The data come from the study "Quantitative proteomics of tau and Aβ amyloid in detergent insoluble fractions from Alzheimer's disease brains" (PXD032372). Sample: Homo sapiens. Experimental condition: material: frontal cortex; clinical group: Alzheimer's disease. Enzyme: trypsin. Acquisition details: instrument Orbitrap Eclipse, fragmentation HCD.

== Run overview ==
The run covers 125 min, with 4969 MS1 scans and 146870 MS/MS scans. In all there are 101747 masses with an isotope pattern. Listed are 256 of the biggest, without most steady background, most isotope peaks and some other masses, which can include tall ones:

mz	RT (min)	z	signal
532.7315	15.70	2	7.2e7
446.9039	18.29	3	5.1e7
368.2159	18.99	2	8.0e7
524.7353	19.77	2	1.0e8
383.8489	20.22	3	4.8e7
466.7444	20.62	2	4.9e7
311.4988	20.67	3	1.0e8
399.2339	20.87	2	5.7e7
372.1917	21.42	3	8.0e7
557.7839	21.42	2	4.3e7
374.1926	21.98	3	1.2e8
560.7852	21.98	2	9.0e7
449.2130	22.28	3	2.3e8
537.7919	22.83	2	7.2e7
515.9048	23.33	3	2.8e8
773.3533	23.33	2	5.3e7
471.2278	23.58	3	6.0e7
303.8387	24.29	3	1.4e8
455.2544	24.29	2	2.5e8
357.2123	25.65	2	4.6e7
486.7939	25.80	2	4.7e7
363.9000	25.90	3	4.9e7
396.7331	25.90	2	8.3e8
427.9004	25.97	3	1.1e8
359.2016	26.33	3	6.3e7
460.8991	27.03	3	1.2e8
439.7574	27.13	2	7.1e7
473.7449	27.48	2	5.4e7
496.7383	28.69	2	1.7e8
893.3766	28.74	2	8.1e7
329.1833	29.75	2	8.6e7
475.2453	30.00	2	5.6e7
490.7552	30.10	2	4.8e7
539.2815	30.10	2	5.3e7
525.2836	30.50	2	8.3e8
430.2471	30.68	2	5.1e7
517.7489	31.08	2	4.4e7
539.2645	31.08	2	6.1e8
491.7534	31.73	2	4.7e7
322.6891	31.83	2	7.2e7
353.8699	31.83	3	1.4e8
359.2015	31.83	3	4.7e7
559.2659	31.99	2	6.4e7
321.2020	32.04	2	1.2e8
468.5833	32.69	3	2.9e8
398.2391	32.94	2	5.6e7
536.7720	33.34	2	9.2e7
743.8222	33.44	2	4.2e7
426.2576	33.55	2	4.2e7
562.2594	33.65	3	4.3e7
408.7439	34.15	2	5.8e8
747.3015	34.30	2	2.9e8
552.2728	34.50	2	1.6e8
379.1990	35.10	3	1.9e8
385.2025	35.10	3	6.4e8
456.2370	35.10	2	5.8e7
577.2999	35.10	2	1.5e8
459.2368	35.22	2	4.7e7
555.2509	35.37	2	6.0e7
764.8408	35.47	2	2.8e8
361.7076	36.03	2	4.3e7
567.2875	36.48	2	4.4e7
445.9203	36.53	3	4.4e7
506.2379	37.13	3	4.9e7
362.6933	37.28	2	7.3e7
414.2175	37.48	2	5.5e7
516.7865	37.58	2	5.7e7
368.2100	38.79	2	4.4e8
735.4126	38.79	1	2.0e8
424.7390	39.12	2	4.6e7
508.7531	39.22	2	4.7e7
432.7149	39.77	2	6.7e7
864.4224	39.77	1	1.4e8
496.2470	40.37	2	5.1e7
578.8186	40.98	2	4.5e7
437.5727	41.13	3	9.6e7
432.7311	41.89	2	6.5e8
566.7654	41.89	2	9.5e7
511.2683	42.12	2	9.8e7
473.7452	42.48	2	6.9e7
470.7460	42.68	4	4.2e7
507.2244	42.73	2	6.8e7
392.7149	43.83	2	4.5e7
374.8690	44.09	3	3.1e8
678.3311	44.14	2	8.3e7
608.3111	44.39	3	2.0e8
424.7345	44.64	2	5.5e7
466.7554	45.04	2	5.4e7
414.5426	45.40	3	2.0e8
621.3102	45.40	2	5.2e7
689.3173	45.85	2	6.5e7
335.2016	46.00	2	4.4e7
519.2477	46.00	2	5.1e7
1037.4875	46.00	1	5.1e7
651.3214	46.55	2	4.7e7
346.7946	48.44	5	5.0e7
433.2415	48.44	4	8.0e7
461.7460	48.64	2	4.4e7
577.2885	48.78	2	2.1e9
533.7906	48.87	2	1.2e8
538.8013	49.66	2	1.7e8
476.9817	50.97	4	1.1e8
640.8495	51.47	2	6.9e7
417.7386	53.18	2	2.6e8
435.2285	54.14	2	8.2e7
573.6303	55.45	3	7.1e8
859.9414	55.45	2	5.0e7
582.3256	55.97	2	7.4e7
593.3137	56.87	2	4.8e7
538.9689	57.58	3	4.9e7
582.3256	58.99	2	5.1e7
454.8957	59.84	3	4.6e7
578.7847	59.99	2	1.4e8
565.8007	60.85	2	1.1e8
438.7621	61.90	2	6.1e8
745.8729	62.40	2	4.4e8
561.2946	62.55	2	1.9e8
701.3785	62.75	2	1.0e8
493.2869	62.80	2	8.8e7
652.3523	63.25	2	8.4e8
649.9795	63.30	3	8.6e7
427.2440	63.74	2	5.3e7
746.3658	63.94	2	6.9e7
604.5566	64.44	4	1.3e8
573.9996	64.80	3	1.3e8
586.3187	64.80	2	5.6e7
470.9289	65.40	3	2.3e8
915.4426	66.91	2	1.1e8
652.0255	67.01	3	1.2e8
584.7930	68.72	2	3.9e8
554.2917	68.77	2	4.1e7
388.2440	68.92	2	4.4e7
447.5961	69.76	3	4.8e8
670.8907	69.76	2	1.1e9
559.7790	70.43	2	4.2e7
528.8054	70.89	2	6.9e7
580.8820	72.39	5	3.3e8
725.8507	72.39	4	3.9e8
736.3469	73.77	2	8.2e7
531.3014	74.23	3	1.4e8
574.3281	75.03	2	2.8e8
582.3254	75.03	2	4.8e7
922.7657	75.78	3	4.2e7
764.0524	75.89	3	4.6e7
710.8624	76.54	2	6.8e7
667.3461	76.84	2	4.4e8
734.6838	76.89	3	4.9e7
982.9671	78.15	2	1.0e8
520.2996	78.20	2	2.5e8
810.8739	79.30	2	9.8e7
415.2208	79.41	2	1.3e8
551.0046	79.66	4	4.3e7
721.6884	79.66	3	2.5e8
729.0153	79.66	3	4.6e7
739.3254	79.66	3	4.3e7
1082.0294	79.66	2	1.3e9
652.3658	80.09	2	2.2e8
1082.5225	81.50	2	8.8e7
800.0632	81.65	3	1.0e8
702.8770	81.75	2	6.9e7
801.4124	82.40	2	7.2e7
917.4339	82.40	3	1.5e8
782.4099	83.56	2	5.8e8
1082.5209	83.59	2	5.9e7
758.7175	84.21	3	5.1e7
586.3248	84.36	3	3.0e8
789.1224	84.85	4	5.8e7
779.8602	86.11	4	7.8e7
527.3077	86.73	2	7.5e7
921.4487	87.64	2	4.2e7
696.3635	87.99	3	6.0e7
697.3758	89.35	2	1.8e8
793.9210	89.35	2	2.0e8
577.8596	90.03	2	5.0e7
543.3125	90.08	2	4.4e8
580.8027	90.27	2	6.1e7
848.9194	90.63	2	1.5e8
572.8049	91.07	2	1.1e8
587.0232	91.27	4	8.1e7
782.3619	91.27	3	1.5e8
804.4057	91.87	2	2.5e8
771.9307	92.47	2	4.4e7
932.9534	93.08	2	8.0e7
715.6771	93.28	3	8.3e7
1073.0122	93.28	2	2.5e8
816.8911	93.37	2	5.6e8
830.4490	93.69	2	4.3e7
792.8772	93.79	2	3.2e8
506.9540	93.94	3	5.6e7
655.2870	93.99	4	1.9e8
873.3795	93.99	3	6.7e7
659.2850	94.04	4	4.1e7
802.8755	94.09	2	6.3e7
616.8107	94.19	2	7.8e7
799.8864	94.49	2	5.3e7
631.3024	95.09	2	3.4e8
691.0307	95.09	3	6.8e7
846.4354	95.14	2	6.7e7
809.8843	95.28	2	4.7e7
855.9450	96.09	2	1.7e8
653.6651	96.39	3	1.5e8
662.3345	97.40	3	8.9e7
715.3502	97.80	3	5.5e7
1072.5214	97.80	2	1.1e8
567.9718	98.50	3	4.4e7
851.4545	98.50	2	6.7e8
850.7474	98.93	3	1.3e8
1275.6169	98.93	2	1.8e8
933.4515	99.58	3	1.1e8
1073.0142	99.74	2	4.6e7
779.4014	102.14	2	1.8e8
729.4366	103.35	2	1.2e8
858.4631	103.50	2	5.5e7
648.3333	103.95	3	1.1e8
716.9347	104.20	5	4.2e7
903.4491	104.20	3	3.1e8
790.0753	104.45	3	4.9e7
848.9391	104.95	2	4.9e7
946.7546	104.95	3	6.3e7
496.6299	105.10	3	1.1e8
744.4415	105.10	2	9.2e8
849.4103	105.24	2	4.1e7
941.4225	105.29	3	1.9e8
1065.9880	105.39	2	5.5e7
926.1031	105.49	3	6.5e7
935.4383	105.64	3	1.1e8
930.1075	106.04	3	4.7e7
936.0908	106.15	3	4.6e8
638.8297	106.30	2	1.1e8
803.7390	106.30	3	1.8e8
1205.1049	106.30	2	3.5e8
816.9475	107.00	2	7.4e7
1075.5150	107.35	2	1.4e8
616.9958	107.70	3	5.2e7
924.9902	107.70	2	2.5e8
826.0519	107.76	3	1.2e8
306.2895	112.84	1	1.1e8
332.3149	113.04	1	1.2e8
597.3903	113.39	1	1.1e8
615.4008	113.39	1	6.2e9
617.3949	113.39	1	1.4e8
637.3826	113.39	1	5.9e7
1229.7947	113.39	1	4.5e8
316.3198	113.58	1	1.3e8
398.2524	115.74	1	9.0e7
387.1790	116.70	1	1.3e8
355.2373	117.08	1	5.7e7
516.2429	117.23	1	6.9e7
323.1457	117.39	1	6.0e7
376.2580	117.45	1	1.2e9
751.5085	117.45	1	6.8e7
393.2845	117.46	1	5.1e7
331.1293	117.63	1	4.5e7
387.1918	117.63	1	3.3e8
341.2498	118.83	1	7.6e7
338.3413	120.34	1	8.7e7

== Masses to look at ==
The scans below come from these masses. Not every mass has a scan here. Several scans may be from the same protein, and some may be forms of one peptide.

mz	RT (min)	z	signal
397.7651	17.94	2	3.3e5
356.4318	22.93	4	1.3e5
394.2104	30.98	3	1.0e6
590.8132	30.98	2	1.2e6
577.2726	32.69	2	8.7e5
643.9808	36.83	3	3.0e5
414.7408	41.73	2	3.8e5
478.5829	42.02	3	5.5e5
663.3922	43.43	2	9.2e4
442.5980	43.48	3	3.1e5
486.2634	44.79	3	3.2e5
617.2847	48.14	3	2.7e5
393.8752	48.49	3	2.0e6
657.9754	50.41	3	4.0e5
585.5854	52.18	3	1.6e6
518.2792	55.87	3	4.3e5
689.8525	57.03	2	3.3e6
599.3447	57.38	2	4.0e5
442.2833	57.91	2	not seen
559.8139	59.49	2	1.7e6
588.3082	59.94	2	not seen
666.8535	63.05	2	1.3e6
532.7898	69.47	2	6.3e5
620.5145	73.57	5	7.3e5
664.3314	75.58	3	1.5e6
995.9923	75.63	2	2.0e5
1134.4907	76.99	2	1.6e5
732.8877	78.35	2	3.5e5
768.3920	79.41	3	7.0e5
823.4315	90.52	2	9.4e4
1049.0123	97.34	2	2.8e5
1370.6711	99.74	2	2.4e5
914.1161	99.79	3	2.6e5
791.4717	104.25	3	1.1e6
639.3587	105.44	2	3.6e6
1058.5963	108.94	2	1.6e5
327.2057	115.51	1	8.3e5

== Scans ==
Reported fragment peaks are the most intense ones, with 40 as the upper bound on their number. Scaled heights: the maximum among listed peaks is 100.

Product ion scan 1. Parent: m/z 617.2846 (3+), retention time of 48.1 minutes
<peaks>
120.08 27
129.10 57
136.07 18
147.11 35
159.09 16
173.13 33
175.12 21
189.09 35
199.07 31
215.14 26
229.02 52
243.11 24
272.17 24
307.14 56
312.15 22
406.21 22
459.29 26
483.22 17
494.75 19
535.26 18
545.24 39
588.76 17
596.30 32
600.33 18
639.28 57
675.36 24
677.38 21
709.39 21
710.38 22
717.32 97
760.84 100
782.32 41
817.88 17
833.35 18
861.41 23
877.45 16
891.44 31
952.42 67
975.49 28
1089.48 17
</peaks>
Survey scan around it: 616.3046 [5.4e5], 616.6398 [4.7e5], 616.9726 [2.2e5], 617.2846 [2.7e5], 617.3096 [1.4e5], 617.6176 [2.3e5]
Rank 1: ESLSGVTSHGLSC(cam)EVC(cam)K
Confidence in the match: very high
Competing matches: none found
Protein: Diacylglycerol kinase eta (DGKH, Q86XP1)
Annotated peaks: 129.10 y1-H2O, 147.11 y1, 189.09 a2, 199.07 b2-H2O, 307.14 y2, 312.15 b3-H2O, 406.21 y3, 535.26 y4, 545.24 y9^2, 588.76 y10^2, 639.28 y11^2, 717.32 y13^2, 760.84 y14^2, 782.32 y6, 952.42 y8, 1089.48 y9

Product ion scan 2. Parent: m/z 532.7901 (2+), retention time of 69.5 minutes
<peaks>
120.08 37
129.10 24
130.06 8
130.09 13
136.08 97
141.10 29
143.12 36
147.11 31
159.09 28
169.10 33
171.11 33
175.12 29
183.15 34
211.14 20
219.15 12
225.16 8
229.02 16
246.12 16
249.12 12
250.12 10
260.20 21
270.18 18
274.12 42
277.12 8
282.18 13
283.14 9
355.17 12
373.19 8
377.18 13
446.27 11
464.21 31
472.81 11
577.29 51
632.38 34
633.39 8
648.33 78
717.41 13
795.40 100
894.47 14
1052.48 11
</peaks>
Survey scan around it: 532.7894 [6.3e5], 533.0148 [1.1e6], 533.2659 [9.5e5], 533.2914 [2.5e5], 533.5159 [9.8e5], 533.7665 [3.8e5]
Rank 1: GLVFAISSDR
Confidence in the match: very high
Competing matches: none found
Protein: Serine/threonine-protein kinase DCLK2 (DCLK2, Q8N568)
Annotated peaks: 120.08 F immonium, 143.12 a2, 171.11 b2, 175.12 y1, 270.18 b3, 377.18 y3, 464.21 y4, 577.29 y5, 648.33 y6, 795.40 y7, 894.47 y8

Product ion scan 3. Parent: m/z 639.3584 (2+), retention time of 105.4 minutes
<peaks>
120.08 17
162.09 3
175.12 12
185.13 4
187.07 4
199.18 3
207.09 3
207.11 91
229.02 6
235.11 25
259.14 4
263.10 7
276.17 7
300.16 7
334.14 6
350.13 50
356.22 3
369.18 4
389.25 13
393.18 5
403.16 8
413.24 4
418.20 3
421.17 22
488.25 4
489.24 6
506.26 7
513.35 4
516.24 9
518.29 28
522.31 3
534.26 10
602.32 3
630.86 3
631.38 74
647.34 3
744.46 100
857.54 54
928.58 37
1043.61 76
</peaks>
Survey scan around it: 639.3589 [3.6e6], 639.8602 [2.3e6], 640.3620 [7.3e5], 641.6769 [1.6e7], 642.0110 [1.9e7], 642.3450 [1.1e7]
Rank 1: SFDALLIELTR
Confidence in the match: very high
Competing matches: none found
Protein: Serine/threonine-protein kinase DCLK2 (DCLK2, Q8N568)
Annotated peaks: 120.08 F immonium, 175.12 y1, 185.13 internal-AL, 187.07 internal-DA, 207.11 a2, 235.11 b2, 259.14 y2-NH3, 263.10 internal-FD, 276.17 y2, 300.16 internal-DAL, 334.14 internal-FDA, 350.13 b3, 356.22 internal-LIE, 389.25 y3, 393.18 a4, 403.16 b4-H2O, 413.24 internal-DALL, 421.17 b4, 506.26 a5, 516.24 b5-H2O, 518.29 y4, 522.31 y9^2, 534.26 b5, 631.38 y5, 647.34 b6, 744.46 y6, 857.54 y7, 928.58 y8, 1043.61 y9

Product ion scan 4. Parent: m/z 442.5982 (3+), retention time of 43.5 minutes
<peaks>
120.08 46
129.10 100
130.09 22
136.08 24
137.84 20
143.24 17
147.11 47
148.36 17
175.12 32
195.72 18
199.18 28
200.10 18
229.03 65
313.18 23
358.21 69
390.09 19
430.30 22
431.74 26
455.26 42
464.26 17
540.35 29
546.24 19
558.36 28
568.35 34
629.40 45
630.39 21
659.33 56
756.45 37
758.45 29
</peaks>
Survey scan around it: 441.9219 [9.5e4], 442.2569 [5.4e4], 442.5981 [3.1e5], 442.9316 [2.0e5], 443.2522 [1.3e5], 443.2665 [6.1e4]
Rank 1: KATGPLEAQALVK
Confidence in the match: very high
Competing matches: none found
Protein: Protein TMED8 (TMED8, Q6PL24)
Annotated peaks: 129.10 y1-H2O, 130.09 y1-NH3, 147.11 y1, 358.21 b4, 430.30 y4, 455.26 b5, 540.35 a6, 558.36 y5, 568.35 b6, 629.40 y6, 758.45 y7

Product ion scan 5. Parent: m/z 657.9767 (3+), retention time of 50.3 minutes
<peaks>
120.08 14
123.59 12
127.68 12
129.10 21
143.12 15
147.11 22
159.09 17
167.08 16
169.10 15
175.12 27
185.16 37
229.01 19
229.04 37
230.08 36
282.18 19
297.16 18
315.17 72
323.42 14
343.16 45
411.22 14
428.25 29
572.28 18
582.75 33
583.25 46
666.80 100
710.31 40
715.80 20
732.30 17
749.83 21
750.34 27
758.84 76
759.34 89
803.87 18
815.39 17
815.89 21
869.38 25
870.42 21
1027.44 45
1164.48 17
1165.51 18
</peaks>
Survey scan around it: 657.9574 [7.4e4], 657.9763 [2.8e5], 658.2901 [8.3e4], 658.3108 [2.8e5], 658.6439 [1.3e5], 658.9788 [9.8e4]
Rank 1: GN(deam)GLIPSPAHSAHC(cam)SFYR
Confidence in the match: high
Competing matches: none found
Protein: Serine/threonine-protein kinase DCLK2 (DCLK2, Q8N568)
Annotated peaks: 120.08 F immonium, 169.10 internal-PA, 175.12 y1, 230.08 b3, 315.17 a4, 343.16 b4, 572.28 y4, 582.75 y9^2, 583.25 y9^2+i, 666.80 y11^2, 710.31 y12^2, 732.30 y5, 749.83 y13-H2O^2, 750.34 y13-NH3^2, 758.84 y13^2, 759.34 y13^2+i, 815.39 y14^2, 815.89 y14^2+i, 869.38 y6, 1027.44 y8, 1164.48 y9

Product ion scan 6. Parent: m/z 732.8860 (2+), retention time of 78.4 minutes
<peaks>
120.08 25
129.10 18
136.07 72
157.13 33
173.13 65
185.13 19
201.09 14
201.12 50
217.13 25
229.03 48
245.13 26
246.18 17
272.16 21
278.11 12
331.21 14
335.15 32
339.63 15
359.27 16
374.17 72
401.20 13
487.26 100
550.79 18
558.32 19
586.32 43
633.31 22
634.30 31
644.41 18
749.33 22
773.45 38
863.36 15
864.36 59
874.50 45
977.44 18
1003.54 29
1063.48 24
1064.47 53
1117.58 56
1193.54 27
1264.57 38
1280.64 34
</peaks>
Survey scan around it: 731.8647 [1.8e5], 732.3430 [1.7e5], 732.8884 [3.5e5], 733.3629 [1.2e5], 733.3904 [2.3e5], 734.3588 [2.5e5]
Rank 1: ALYNETESLLVGR
Confidence in the match: very high
Competing matches: none found
Protein: Diacylglycerol kinase eta (DGKH, Q86XP1)
Annotated peaks: 136.07 Y immonium, 157.13 a2, 185.13 b2, 331.21 y3, 550.79 y10-NH3^2, 644.41 y6, 773.45 y7, 874.50 y8, 1003.54 y9, 1117.58 y10, 1280.64 y11
Probably co-isolated: SLAESIDDALNC(cam)R, charge 2, m/z 732.34; its peaks: 201.12 b2, 272.16 b3, 335.15 y2, 401.20 b4, 633.31 y5, 863.36 y7, 1063.48 y9

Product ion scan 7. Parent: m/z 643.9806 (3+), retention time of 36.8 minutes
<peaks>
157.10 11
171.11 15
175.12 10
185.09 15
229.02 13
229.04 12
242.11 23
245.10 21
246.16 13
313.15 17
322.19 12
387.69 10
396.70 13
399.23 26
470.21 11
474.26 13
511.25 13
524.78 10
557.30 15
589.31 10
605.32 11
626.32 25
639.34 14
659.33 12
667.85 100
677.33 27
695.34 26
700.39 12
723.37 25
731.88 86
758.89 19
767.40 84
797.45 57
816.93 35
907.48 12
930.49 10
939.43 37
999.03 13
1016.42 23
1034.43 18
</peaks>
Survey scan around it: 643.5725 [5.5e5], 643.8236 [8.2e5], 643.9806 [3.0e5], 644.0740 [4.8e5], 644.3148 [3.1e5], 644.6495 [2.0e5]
Rank 1: ASYGHSQTDSVPGPAVAASK
Confidence in the match: low
Competing matches: none found
Protein: Diacylglycerol kinase eta (DGKH, Q86XP1), if the peptide is right
Annotated peaks: 322.19 y7^2, 399.23 y9^2, 700.39 y8, 797.45 y9
Probably co-isolated: SPGAPTPSPM(ox)VAQGTQTPHRPSTPR, charge 4, m/z 643.57; its peaks: 175.12 y1, 185.09 b2, 242.11 b3, 313.15 b4, 511.25 b6, 557.30 y5, 695.34 b8, 939.43 b10

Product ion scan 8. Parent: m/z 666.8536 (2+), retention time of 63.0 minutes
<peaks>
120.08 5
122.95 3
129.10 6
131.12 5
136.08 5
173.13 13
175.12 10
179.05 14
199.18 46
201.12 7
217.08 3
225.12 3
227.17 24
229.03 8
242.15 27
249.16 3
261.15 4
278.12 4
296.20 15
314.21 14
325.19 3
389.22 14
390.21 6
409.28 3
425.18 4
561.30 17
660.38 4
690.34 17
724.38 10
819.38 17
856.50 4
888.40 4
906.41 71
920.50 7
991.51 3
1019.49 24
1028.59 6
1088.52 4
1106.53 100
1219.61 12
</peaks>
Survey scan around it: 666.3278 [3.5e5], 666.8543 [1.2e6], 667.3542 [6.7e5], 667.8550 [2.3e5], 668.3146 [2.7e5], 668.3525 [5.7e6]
Rank 1: ILSLSEEGSLER
Confidence in the match: very high
Competing matches: none found
Protein: Rap guanine nucleotide exchange factor 2 (RAPGEF2, Q9Y4G8)
Annotated peaks: 173.13 internal-LS-CO, 175.12 y1, 199.18 a2, 201.12 internal-LS, 217.08 internal-SE, 227.17 b2, 296.20 b3-H2O, 314.21 b3, 409.28 b4-H2O, 561.30 y5, 690.34 y6, 819.38 y7, 888.40 y8-H2O, 906.41 y8, 1019.49 y9, 1088.52 y10-H2O, 1106.53 y10, 1219.61 y11

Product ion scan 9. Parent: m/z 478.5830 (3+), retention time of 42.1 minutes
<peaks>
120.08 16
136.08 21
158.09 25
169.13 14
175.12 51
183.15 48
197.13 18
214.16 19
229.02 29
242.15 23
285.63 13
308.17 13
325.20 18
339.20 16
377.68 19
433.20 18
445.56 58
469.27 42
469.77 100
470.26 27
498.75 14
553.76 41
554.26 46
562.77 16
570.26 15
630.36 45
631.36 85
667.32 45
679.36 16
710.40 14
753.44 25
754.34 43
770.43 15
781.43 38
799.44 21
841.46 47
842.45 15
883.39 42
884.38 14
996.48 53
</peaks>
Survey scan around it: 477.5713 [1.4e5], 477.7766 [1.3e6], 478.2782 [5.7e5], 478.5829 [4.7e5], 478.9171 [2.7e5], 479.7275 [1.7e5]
Rank 1: VPLQLESPHEER
Confidence in the match: very high
Competing matches: none found
Protein: Diacylglycerol kinase eta (DGKH, Q86XP1)
Annotated peaks: 158.09 y1-NH3, 169.13 a2, 175.12 y1, 197.13 b2, 285.63 y4^2, 339.20 internal-PLQ, 377.68 y6^2, 433.20 y3, 445.56 y11^3, 498.75 y8^2, 553.76 y9-H2O^2, 554.26 y9-NH3^2, 562.77 y9^2, 570.26 y4, 667.32 y5, 754.34 y6, 883.39 y7, 996.48 y8

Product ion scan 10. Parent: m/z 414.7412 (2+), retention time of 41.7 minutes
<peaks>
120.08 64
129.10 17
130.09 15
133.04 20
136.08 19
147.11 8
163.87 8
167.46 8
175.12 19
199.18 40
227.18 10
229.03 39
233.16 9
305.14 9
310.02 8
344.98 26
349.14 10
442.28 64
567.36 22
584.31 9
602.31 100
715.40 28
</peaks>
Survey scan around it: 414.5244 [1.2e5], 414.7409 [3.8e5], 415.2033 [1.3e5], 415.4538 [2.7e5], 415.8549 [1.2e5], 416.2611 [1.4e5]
Rank 1: IIC(cam)PGLR
Confidence in the match: high
Competing matches: none found
Protein: Diacylglycerol kinase eta (DGKH, Q86XP1) (or a close relative)
Annotated peaks: 133.04 C(cam) immonium, 175.12 y1, 199.18 a2, 227.18 b2, 442.28 y4, 602.31 y5, 715.40 y6

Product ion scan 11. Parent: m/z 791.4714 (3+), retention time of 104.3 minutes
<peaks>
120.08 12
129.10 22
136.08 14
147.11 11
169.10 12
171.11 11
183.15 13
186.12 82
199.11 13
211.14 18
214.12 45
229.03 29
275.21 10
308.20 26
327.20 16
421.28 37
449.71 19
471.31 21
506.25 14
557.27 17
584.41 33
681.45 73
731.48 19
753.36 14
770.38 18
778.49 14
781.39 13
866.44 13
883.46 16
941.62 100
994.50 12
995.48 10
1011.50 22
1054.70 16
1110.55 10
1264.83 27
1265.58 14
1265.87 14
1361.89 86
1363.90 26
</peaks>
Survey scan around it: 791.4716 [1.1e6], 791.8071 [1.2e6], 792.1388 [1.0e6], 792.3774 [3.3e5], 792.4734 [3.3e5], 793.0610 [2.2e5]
Rank 1: NVLNSQNLQPPIIPLFPVIKK
Confidence in the match: very high
Competing matches: none found
Protein: Rap guanine nucleotide exchange factor 2 (RAPGEF2, Q9Y4G8)
Annotated peaks: 120.08 F immonium, 129.10 y1-H2O, 147.11 y1, 183.15 internal-PI-CO, 186.12 a2, 211.14 internal-PI, 214.12 b2, 275.21 y2, 308.20 internal-PPI, 327.20 b3, 421.28 internal-PPII, 471.31 y8^2, 584.41 y5, 681.45 y12^2, 731.48 y6, 770.38 b7, 866.44 b8-NH3, 883.46 b8, 941.62 y8, 994.50 b9-NH3, 1054.70 y9, 1264.83 y11, 1361.89 y12

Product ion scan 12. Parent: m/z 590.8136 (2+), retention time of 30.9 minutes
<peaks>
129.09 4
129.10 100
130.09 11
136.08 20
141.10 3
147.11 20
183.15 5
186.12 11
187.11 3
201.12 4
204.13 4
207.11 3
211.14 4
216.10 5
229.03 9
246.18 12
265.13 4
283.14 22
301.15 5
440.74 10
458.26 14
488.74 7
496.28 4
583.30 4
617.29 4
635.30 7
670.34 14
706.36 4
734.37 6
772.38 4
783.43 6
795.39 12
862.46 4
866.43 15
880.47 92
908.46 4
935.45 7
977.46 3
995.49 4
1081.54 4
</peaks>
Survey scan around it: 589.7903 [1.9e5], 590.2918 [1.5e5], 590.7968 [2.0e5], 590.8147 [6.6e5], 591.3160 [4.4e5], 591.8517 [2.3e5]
Rank 1: N(deam)GKPISSSYVK
Confidence in the match: very high
Competing matches: none found
Protein: ATP-dependent 6-phosphofructokinase, liver type (PFKL, P17858)
Annotated peaks: 129.10 y1-H2O, 130.09 y1-NH3, 136.08 Y immonium, 147.11 y1, 183.15 internal-PI-CO, 186.12 internal-GK, 201.12 internal-IS, 211.14 internal-PI, 246.18 y2, 283.14 b3-H2O, 301.15 b3, 440.74 y8^2, 496.28 y4, 583.30 y5, 635.30 internal-PISSSY, 670.34 y6, 772.38 b8, 783.43 y7, 862.46 y8-H2O, 880.47 y8, 935.45 b9

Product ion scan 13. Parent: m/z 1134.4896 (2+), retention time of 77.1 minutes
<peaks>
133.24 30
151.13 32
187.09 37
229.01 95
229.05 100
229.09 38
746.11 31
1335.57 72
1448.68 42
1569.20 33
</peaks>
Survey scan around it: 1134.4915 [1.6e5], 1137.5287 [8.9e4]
Rank 1: NNMETETLC(cam)SDEDAQELLR
Confidence in the match: low
Competing matches: none found
Protein: Rap guanine nucleotide exchange factor 2 (RAPGEF2, Q9Y4G8), if the peptide is right
Annotated peaks: 229.09 b2, 1335.57 y11, 1448.68 y12

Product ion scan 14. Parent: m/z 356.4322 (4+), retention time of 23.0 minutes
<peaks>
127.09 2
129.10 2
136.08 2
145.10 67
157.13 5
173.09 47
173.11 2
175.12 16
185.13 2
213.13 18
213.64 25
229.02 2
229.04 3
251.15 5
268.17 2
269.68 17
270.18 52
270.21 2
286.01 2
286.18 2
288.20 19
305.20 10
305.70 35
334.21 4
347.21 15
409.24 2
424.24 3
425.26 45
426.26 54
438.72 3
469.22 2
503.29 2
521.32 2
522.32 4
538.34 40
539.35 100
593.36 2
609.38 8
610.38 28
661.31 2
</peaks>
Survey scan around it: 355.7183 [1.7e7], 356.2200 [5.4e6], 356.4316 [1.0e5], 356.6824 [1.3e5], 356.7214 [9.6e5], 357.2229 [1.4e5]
Rank 1: M(ox)EQARDHLHLR selected as M+1
Confidence in the match: low
Competing matches: LAALGLDDPSPAEPG (very low)
More than one sequence is compatible with the scan.
Annotated peaks, assuming the first: 175.12 y1, 213.13 y3^2, 269.68 y4^2, 270.18 y4^2+i, 288.20 y2, 425.26 y3, 521.32 y4-NH3, 522.32 y4-NH3+i, 538.34 y4, 539.35 y4+i

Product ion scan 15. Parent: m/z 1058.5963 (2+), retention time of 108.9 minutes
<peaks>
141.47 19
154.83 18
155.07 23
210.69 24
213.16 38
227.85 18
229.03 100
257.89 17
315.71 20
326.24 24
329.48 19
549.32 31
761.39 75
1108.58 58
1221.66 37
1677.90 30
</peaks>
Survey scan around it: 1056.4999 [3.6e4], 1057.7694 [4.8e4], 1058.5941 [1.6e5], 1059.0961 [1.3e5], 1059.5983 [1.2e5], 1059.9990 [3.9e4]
Rank 1: VLILNDNLISFLPDNIFR
Confidence in the match: high
Competing matches: none found
Protein: SLIT and NTRK-like protein 4 (SLITRK4, Q8IW52)
Annotated peaks: 213.16 b2, 326.24 b3, 549.32 y4, 761.39 y6, 1108.58 y9, 1221.66 y10

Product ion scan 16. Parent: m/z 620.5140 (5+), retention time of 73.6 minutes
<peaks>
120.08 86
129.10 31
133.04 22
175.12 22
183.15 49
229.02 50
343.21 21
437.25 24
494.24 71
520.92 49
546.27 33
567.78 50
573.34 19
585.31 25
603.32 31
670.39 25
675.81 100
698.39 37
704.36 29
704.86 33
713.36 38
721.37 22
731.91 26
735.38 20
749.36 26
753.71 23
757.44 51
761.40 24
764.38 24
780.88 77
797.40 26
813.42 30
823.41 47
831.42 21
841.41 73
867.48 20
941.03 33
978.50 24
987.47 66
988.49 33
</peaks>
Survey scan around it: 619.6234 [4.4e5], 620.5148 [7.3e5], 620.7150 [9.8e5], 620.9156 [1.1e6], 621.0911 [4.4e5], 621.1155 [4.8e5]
Rank 1: YREPPPTPPGYIGIPITDFPEGHSHPAR
Confidence in the match: high
Competing matches: none found
Protein: Rap guanine nucleotide exchange factor 2 (RAPGEF2, Q9Y4G8)
Annotated peaks: 120.08 F immonium, 175.12 y1, 343.21 y3, 494.24 y9^2, 520.92 y14^3, 546.27 b4, 567.78 y10^2, 585.31 internal-PPGYIG, 675.81 y12^2, 704.36 y6, 704.86 b13-NH3^2, 713.36 b13^2, 761.40 b14-NH3^2, 780.88 y14^2, 813.42 a7, 823.41 b7-H2O, 841.41 b7, 987.47 y9

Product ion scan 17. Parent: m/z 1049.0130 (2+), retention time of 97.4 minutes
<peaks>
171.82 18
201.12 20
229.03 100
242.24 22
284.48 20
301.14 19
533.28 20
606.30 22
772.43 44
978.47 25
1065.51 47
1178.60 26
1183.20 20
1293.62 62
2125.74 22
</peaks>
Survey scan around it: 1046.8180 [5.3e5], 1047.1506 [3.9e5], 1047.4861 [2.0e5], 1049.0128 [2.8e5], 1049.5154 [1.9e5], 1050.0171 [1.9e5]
Rank 1: SLIFDEVDLSDASVAEASTK
Confidence in the match: high
Competing matches: none found
Protein: Diacylglycerol kinase eta (DGKH, Q86XP1)
Annotated peaks: 201.12 b2, 606.30 y6, 978.47 y10, 1065.51 y11, 1178.60 y12, 1293.62 y13

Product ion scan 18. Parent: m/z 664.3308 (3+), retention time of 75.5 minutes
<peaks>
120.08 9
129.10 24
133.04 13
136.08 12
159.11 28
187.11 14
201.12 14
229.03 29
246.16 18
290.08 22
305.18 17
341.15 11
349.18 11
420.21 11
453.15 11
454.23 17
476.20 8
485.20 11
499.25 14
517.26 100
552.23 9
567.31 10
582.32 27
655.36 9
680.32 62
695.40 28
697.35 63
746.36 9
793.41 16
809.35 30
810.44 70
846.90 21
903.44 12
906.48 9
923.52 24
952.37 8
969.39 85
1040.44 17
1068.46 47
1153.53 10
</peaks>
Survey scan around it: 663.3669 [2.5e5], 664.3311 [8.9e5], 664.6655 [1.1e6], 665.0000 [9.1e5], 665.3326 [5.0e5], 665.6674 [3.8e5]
Rank 1: DIKPENLLVC(cam)EYPDGTK
Confidence in the match: very high
Competing matches: none found
Protein: Serine/threonine-protein kinase DCLK2 (DCLK2, Q8N568)
Annotated peaks: 129.10 y1-H2O, 133.04 C(cam) immonium, 136.08 Y immonium, 201.12 a2, 290.08 internal-C(cam)E, 305.18 y3, 341.15 internal-PEN, 349.18 b6^2, 420.21 y4, 454.23 internal-PENL, 476.20 y8-H2O^2, 485.20 y8^2, 499.25 y5-H2O, 517.26 y5, 567.31 internal-PENLL, 680.32 y6, 697.35 b6, 793.41 b7-NH3, 809.35 y7, 810.44 b7, 906.48 b8-NH3, 923.52 b8, 952.37 y8-NH3, 969.39 y8, 1068.46 y9

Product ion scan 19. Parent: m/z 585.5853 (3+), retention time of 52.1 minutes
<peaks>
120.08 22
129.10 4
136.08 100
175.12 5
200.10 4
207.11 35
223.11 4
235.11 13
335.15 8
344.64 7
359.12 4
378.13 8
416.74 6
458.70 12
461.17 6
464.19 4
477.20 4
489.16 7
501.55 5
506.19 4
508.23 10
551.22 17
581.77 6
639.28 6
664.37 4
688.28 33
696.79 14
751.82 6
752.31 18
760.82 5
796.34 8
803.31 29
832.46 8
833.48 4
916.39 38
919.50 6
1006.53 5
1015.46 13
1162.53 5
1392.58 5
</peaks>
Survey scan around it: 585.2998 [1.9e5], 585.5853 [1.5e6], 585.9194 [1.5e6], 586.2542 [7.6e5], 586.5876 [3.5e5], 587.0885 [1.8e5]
Rank 1: YAQDDFVLDHSEC(cam)R
Confidence in the match: very high
Competing matches: none found
Protein: Serine/threonine-protein kinase DCLK2 (DCLK2, Q8N568)
Annotated peaks: 120.08 F immonium, 136.08 Y immonium, 175.12 y1, 200.10 internal-AQ, 207.11 a2, 235.11 b2, 335.15 y2, 344.64 y5^2, 359.12 internal-QDD, 378.13 internal-DDF, 458.70 y7^2, 461.17 b4-NH3, 464.19 y3, 477.20 internal-DDFV, 506.19 internal-QDDF, 508.23 y8^2, 551.22 y4, 581.77 y9^2, 639.28 y10^2, 688.28 y5, 696.79 y11^2, 751.82 y12-H2O^2, 752.31 y12-NH3^2, 760.82 y12^2, 796.34 y13^2, 803.31 y6, 916.39 y7, 1015.46 y8, 1162.53 y9, 1392.58 y11
Probably co-isolated: YSSPANLYVR, charge 2, m/z 585.30; its peaks: 664.37 y5, 832.46 y7, 919.50 y8, 1006.53 y9

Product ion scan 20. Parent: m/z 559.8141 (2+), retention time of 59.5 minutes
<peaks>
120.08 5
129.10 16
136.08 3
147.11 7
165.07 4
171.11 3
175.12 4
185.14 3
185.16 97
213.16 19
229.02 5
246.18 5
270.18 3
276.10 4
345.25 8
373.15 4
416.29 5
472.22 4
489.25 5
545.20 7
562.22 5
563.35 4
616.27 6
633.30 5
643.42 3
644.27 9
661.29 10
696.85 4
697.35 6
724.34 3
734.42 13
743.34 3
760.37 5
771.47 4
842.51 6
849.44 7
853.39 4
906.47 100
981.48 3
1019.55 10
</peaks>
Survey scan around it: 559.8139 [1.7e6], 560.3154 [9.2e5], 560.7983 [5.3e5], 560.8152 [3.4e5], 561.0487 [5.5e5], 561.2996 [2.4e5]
Rank 1: VIGDGNFAVVK
Confidence in the match: very high
Competing matches: none found
Protein: Serine/threonine-protein kinase DCLK2 (DCLK2, Q8N568) (or a close relative)
Annotated peaks: 120.08 F immonium, 129.10 y1-H2O, 147.11 y1, 171.11 internal-IG, 185.16 a2, 213.16 b2, 246.18 y2, 270.18 b3, 345.25 y3, 416.29 y4, 563.35 y5, 734.42 y7, 849.44 y8, 906.47 y9, 1019.55 y10

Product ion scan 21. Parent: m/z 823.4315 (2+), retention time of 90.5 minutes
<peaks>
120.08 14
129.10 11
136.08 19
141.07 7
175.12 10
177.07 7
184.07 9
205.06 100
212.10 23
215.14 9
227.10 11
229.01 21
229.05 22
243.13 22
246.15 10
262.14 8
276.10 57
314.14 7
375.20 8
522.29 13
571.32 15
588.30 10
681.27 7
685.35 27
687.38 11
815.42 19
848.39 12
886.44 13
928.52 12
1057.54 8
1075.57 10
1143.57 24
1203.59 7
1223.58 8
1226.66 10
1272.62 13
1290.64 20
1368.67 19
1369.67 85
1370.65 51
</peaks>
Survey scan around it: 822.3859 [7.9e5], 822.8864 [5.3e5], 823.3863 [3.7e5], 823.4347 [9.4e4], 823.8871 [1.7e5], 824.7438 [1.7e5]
Rank 1: ELISQM(ox)LQVNVEAR
Confidence in the match: very high
Competing matches: none found
Protein: Serine/threonine-protein kinase DCLK2 (DCLK2, Q8N568)
Annotated peaks: 175.12 y1, 215.14 a2, 243.13 b2, 246.15 y2, 375.20 y3, 571.32 b5, 588.30 y5, 687.38 y6, 815.42 y7, 928.52 y8, 1057.54 y9-H2O, 1075.57 y9, 1272.62 y11-H2O, 1290.64 y11

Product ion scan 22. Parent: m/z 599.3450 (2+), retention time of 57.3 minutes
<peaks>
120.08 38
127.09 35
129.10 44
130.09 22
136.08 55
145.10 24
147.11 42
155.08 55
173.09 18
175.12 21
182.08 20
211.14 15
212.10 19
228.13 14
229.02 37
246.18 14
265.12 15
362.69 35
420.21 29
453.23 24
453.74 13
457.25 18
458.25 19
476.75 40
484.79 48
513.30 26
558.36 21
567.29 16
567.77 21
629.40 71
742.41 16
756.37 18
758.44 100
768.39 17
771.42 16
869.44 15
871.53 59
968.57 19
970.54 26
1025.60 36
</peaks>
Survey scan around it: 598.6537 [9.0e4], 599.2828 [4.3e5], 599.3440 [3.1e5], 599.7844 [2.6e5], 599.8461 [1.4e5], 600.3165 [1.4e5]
Against scan 4, this peptide measures about 128.10 Da lighter. Shared peaks include that scan's y1, y5, y6 and y7.
Rank 1: ATGPLEAQALVK
Confidence in the match: very high
Competing matches: none found
Protein: Protein TMED8 (TMED8, Q6PL24)
Annotated peaks: 129.10 y1-H2O, 130.09 y1-NH3, 145.10 a2, 147.11 y1, 155.08 b2-H2O, 173.09 b2, 211.14 internal-PL, 212.10 b3-H2O, 246.18 y2, 484.79 y9^2, 513.30 y10^2, 558.36 y5, 629.40 y6, 758.44 y7, 768.39 b8, 871.53 y8, 968.57 y9, 1025.60 y10

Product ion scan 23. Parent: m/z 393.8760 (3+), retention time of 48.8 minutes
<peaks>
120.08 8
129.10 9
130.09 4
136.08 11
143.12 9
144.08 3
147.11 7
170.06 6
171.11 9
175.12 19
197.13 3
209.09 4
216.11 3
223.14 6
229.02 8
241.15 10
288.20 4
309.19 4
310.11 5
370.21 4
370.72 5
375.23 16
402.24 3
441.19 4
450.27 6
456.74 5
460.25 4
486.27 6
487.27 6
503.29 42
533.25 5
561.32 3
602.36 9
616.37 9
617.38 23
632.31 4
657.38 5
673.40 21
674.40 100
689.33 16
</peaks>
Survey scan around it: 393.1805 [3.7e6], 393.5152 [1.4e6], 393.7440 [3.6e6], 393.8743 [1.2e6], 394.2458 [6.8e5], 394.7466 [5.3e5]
Rank 1: (pyro)-QITDHTVNLR
Confidence in the match: moderate
Competing matches: (pyro)-QITDHVTNLR (very low)
The peaks leave doubt about the order of one residue pair.
Protein: Plakophilin-2 (PKP2, Q99959), if the peptide is right
Annotated peaks, assuming the first: 175.12 y1, 197.13 a2, 288.20 y2, 370.21 y6^2, 402.24 y3, 441.19 b4, 602.36 y5

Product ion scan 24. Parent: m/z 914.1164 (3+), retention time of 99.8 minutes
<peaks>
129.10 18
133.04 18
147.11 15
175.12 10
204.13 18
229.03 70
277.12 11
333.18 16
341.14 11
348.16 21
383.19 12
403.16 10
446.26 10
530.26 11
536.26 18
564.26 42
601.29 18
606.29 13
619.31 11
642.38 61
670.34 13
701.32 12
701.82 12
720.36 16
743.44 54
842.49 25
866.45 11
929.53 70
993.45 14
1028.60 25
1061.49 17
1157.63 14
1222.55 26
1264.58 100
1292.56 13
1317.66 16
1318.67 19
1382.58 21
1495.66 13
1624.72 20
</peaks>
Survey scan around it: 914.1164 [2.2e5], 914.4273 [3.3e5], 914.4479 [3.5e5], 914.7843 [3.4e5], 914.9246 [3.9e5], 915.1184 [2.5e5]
Rank 1: EFAVTATPDQYSLC(cam)EVSVTPEGVIK
Confidence in the match: very high
Competing matches: none found
Protein: Rap guanine nucleotide exchange factor 2 (RAPGEF2, Q9Y4G8)
Annotated peaks: 129.10 y1-H2O, 133.04 C(cam) immonium, 147.11 y1, 277.12 b2, 341.14 internal-PDQ, 348.16 b3, 383.19 internal-PEGV, 530.26 b5-H2O, 601.29 b6-H2O, 619.31 b6, 642.38 y6, 720.36 b7, 743.44 y7, 842.49 y8, 929.53 y9, 1028.60 y10, 1157.63 y11, 1292.56 b12-H2O, 1317.66 y12, 1318.67 y12+i

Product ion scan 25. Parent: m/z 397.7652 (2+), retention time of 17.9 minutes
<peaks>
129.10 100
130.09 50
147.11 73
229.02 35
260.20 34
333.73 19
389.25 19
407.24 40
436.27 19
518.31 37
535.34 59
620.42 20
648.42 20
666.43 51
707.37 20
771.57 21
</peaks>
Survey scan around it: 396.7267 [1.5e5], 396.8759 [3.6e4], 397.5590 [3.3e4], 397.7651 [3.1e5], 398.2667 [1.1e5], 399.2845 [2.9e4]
Rank 1: KGHIVIK
Confidence in the match: high
Competing matches: none found
Protein: Rap guanine nucleotide exchange factor 2 (RAPGEF2, Q9Y4G8) (or a close relative)
Annotated peaks: 129.10 y1-H2O, 130.09 y1-NH3, 147.11 y1, 260.20 y2, 389.25 p-NH3^2, 407.24 internal-GHIV, 436.27 b4, 518.31 b5-NH3, 535.34 b5, 620.42 a6, 648.42 b6, 666.43 y6

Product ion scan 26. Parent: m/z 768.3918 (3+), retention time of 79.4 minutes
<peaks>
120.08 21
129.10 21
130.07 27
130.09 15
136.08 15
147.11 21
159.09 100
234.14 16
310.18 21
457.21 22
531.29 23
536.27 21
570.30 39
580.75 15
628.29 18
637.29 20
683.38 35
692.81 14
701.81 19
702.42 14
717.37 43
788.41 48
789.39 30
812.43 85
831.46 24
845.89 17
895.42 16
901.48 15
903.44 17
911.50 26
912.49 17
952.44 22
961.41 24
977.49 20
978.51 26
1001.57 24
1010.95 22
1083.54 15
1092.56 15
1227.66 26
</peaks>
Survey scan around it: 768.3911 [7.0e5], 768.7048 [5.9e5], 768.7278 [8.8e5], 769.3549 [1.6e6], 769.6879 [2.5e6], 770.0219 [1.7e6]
Rank 1: RGDQILEVN(deam)GQNFENIQLSK
Confidence in the match: high
Competing matches: none found
Protein: Rap guanine nucleotide exchange factor 2 (RAPGEF2, Q9Y4G8)
Annotated peaks: 120.08 F immonium, 129.10 y1-H2O, 130.09 y1-NH3, 147.11 y1, 234.14 y2, 457.21 b4, 570.30 b5, 683.38 b6, 702.42 y6, 812.43 b7, 831.46 y7, 911.50 b8, 978.51 y8, 1083.54 b10, 1092.56 y9

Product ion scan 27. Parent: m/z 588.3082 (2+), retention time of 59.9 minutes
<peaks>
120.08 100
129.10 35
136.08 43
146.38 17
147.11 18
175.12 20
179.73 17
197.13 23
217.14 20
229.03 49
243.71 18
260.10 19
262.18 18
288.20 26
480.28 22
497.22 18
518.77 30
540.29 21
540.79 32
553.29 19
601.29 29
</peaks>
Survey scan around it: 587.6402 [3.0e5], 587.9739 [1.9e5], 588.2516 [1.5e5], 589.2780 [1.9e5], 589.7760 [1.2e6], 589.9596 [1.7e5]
Rank 1: no reliable match

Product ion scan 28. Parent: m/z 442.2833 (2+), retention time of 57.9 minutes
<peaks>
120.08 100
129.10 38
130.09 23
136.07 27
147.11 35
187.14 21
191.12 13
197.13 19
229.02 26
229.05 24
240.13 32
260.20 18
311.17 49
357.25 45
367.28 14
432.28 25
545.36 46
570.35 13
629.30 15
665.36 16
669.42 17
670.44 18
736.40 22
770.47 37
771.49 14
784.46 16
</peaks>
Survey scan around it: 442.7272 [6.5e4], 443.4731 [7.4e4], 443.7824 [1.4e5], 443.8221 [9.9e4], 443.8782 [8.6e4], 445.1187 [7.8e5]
Rank 1: LTVNVPIK
Confidence in the match: very high
Competing matches: none found
Protein: A-kinase anchor protein SPHKAP (SPHKAP, Q2M3C7)
Annotated peaks: 129.10 y1-H2O, 130.09 y1-NH3, 147.11 y1, 187.14 a2, 197.13 b2-H2O, 260.20 y2, 311.17 internal-NVP, 357.25 y3, 570.35 y5, 669.42 y6, 770.47 y7

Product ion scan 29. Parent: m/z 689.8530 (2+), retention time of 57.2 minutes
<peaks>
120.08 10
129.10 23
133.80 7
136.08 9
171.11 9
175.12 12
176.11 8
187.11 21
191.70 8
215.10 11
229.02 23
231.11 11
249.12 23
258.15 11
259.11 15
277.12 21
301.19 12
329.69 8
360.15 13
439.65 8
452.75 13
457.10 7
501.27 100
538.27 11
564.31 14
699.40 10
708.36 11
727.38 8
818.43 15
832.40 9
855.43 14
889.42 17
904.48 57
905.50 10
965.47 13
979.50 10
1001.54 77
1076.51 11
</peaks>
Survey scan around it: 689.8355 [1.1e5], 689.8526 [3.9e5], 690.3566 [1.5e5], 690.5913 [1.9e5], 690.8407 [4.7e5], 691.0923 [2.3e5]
Rank 1: unassigned

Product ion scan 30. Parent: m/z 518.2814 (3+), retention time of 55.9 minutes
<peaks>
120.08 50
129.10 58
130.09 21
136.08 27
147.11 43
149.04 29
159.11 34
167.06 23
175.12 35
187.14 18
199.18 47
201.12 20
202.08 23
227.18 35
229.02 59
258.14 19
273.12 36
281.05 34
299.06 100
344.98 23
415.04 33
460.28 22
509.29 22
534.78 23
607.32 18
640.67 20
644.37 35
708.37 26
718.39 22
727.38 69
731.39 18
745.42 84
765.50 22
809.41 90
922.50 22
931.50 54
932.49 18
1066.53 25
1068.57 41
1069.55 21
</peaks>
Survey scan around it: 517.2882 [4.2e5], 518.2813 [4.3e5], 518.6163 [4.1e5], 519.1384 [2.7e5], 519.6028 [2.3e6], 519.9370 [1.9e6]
Rank 1: VSNALHSVEVELQK
Confidence in the match: high
Competing matches: none found
Protein: Diacylglycerol kinase eta (DGKH, Q86XP1)
Annotated peaks: 129.10 y1-H2O, 130.09 y1-NH3, 147.11 y1, 159.11 a2, 258.14 y2-NH3, 273.12 internal-SNA, 534.78 y9^2, 718.39 y13-H2O^2, 727.38 y13^2, 931.50 y8, 1068.57 y9

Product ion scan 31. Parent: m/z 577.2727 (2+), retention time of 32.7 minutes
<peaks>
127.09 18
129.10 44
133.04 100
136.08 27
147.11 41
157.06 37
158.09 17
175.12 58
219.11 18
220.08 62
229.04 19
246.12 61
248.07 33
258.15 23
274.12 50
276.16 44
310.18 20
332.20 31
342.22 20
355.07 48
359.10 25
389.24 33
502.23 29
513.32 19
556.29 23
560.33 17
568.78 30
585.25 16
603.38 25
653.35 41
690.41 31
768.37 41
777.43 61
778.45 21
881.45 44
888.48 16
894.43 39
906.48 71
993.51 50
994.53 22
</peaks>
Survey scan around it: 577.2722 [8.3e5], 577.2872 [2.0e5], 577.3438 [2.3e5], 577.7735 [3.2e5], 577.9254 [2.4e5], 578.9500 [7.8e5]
Rank 1: C(cam)SESSTLLEK
Confidence in the match: very high
Competing matches: none found
Protein: Serine/threonine-protein kinase DCLK2 (DCLK2, Q8N568)
Annotated peaks: 129.10 y1-H2O, 133.04 a1, 147.11 y1, 220.08 a2, 248.07 b2, 258.15 y2-H2O, 276.16 y2, 359.10 b3-H2O, 389.24 y3, 603.38 y5, 690.41 y6, 777.43 y7, 888.48 y8-H2O, 906.48 y8, 993.51 y9

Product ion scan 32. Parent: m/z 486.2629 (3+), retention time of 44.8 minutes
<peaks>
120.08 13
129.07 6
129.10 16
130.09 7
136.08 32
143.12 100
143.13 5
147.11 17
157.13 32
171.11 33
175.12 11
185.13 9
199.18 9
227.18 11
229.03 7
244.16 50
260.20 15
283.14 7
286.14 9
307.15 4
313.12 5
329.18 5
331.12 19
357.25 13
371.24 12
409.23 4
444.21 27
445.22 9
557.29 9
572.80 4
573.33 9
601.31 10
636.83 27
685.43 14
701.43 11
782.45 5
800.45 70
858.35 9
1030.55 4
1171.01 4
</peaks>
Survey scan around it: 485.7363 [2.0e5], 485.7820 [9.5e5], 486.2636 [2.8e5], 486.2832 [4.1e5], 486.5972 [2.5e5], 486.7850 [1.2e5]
Rank 1: AIAGNDDVKDAIVR
Confidence in the match: very high
Competing matches: none found
Protein: Armadillo repeat-containing protein 6 (ARMC6, Q6NXE6)
Annotated peaks: 157.13 a2, 175.12 y1, 185.13 b2, 572.80 y10^2, 573.33 y5, 601.31 y11^2, 636.83 y12^2, 701.43 y6, 1030.55 y9

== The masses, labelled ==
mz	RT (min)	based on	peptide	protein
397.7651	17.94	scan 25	KGHIVIK	RAPGEF2 (or a close relative)
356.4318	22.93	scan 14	M(ox)EQARDHLHLR selected as M+1 (only a guess)	-
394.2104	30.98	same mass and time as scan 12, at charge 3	N(deam)GKPISSSYVK	PFKL
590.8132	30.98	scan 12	N(deam)GKPISSSYVK	PFKL
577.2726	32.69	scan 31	C(cam)SESSTLLEK	DCLK2
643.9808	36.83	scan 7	ASYGHSQTDSVPGPAVAASK (uncertain)	DGKH, if the peptide is right
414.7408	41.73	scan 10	IIC(cam)PGLR	DGKH (or a close relative)
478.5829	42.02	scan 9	VPLQLESPHEER	DGKH
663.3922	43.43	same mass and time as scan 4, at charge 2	KATGPLEAQALVK	TMED8
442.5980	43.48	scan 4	KATGPLEAQALVK	TMED8
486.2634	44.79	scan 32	AIAGNDDVKDAIVR	ARMC6
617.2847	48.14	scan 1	ESLSGVTSHGLSC(cam)EVC(cam)K	DGKH
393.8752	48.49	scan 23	(pyro)-QITDHTVNLR (uncertain)	PKP2, if the peptide is right
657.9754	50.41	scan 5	GN(deam)GLIPSPAHSAHC(cam)SFYR	DCLK2
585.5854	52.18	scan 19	YAQDDFVLDHSEC(cam)R	DCLK2
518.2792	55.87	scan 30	VSNALHSVEVELQK	DGKH
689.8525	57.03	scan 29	unknown	-
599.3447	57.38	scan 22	ATGPLEAQALVK	TMED8
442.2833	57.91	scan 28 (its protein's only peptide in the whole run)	LTVNVPIK	SPHKAP (rests on one peptide)
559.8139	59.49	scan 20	VIGDGNFAVVK	DCLK2 (or a close relative)
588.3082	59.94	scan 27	unknown	-
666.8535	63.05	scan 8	ILSLSEEGSLER	RAPGEF2
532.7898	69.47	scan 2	GLVFAISSDR	DCLK2
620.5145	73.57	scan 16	YREPPPTPPGYIGIPITDFPEGHSHPAR	RAPGEF2
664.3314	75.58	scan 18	DIKPENLLVC(cam)EYPDGTK	DCLK2
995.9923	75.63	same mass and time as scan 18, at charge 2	DIKPENLLVC(cam)EYPDGTK	DCLK2
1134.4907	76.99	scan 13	NNMETETLC(cam)SDEDAQELLR (uncertain)	RAPGEF2, if the peptide is right
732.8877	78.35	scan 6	ALYNETESLLVGR	DGKH
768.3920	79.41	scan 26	RGDQILEVN(deam)GQNFENIQLSK	RAPGEF2
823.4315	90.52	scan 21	ELISQM(ox)LQVNVEAR	DCLK2
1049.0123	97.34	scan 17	SLIFDEVDLSDASVAEASTK	DGKH
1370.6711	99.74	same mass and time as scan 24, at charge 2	EFAVTATPDQYSLC(cam)EVSVTPEGVIK	RAPGEF2
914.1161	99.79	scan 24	EFAVTATPDQYSLC(cam)EVSVTPEGVIK	RAPGEF2
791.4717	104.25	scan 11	NVLNSQNLQPPIIPLFPVIKK	RAPGEF2
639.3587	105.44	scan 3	SFDALLIELTR	DCLK2
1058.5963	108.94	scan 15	VLILNDNLISFLPDNIFR	SLITRK4
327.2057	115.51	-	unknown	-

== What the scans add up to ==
- Scans 1, 6, 9, 10, 17 and 30: 6 peptides of Diacylglycerol kinase eta (DGKH, Q86XP1). These scans cover residues 102-121, 194-210, 719-725 and 1056-1094 of its 1220 residues. 1 of the peptides could also come from a close relative. Scan 7 may belong here too.
- Scans 2, 3, 5, 18, 19, 20, 21 and 31: 8 peptides of Serine/threonine-protein kinase DCLK2 (DCLK2, Q8N568). These scans cover residues 41-58, 86-95, 98-108, 276-289, 384-393, 399-409, 515-531 and 626-639 of its 766 residues. 1 of the peptides could also come from a close relative.
- Scans 4 and 22: 2 peptides of Protein TMED8 (TMED8, Q6PL24). These scans cover residues 83-95 of its 325 residues.
- Scans 8, 11, 16, 24, 25 and 26: 6 peptides of Rap guanine nucleotide exchange factor 2 (RAPGEF2, Q9Y4G8). These scans cover residues 267-273, 429-448, 640-664, 855-875, 1087-1098 and 1396-1423 of its 1499 residues. 1 of the peptides could also come from a close relative. Scan 13 may belong here too.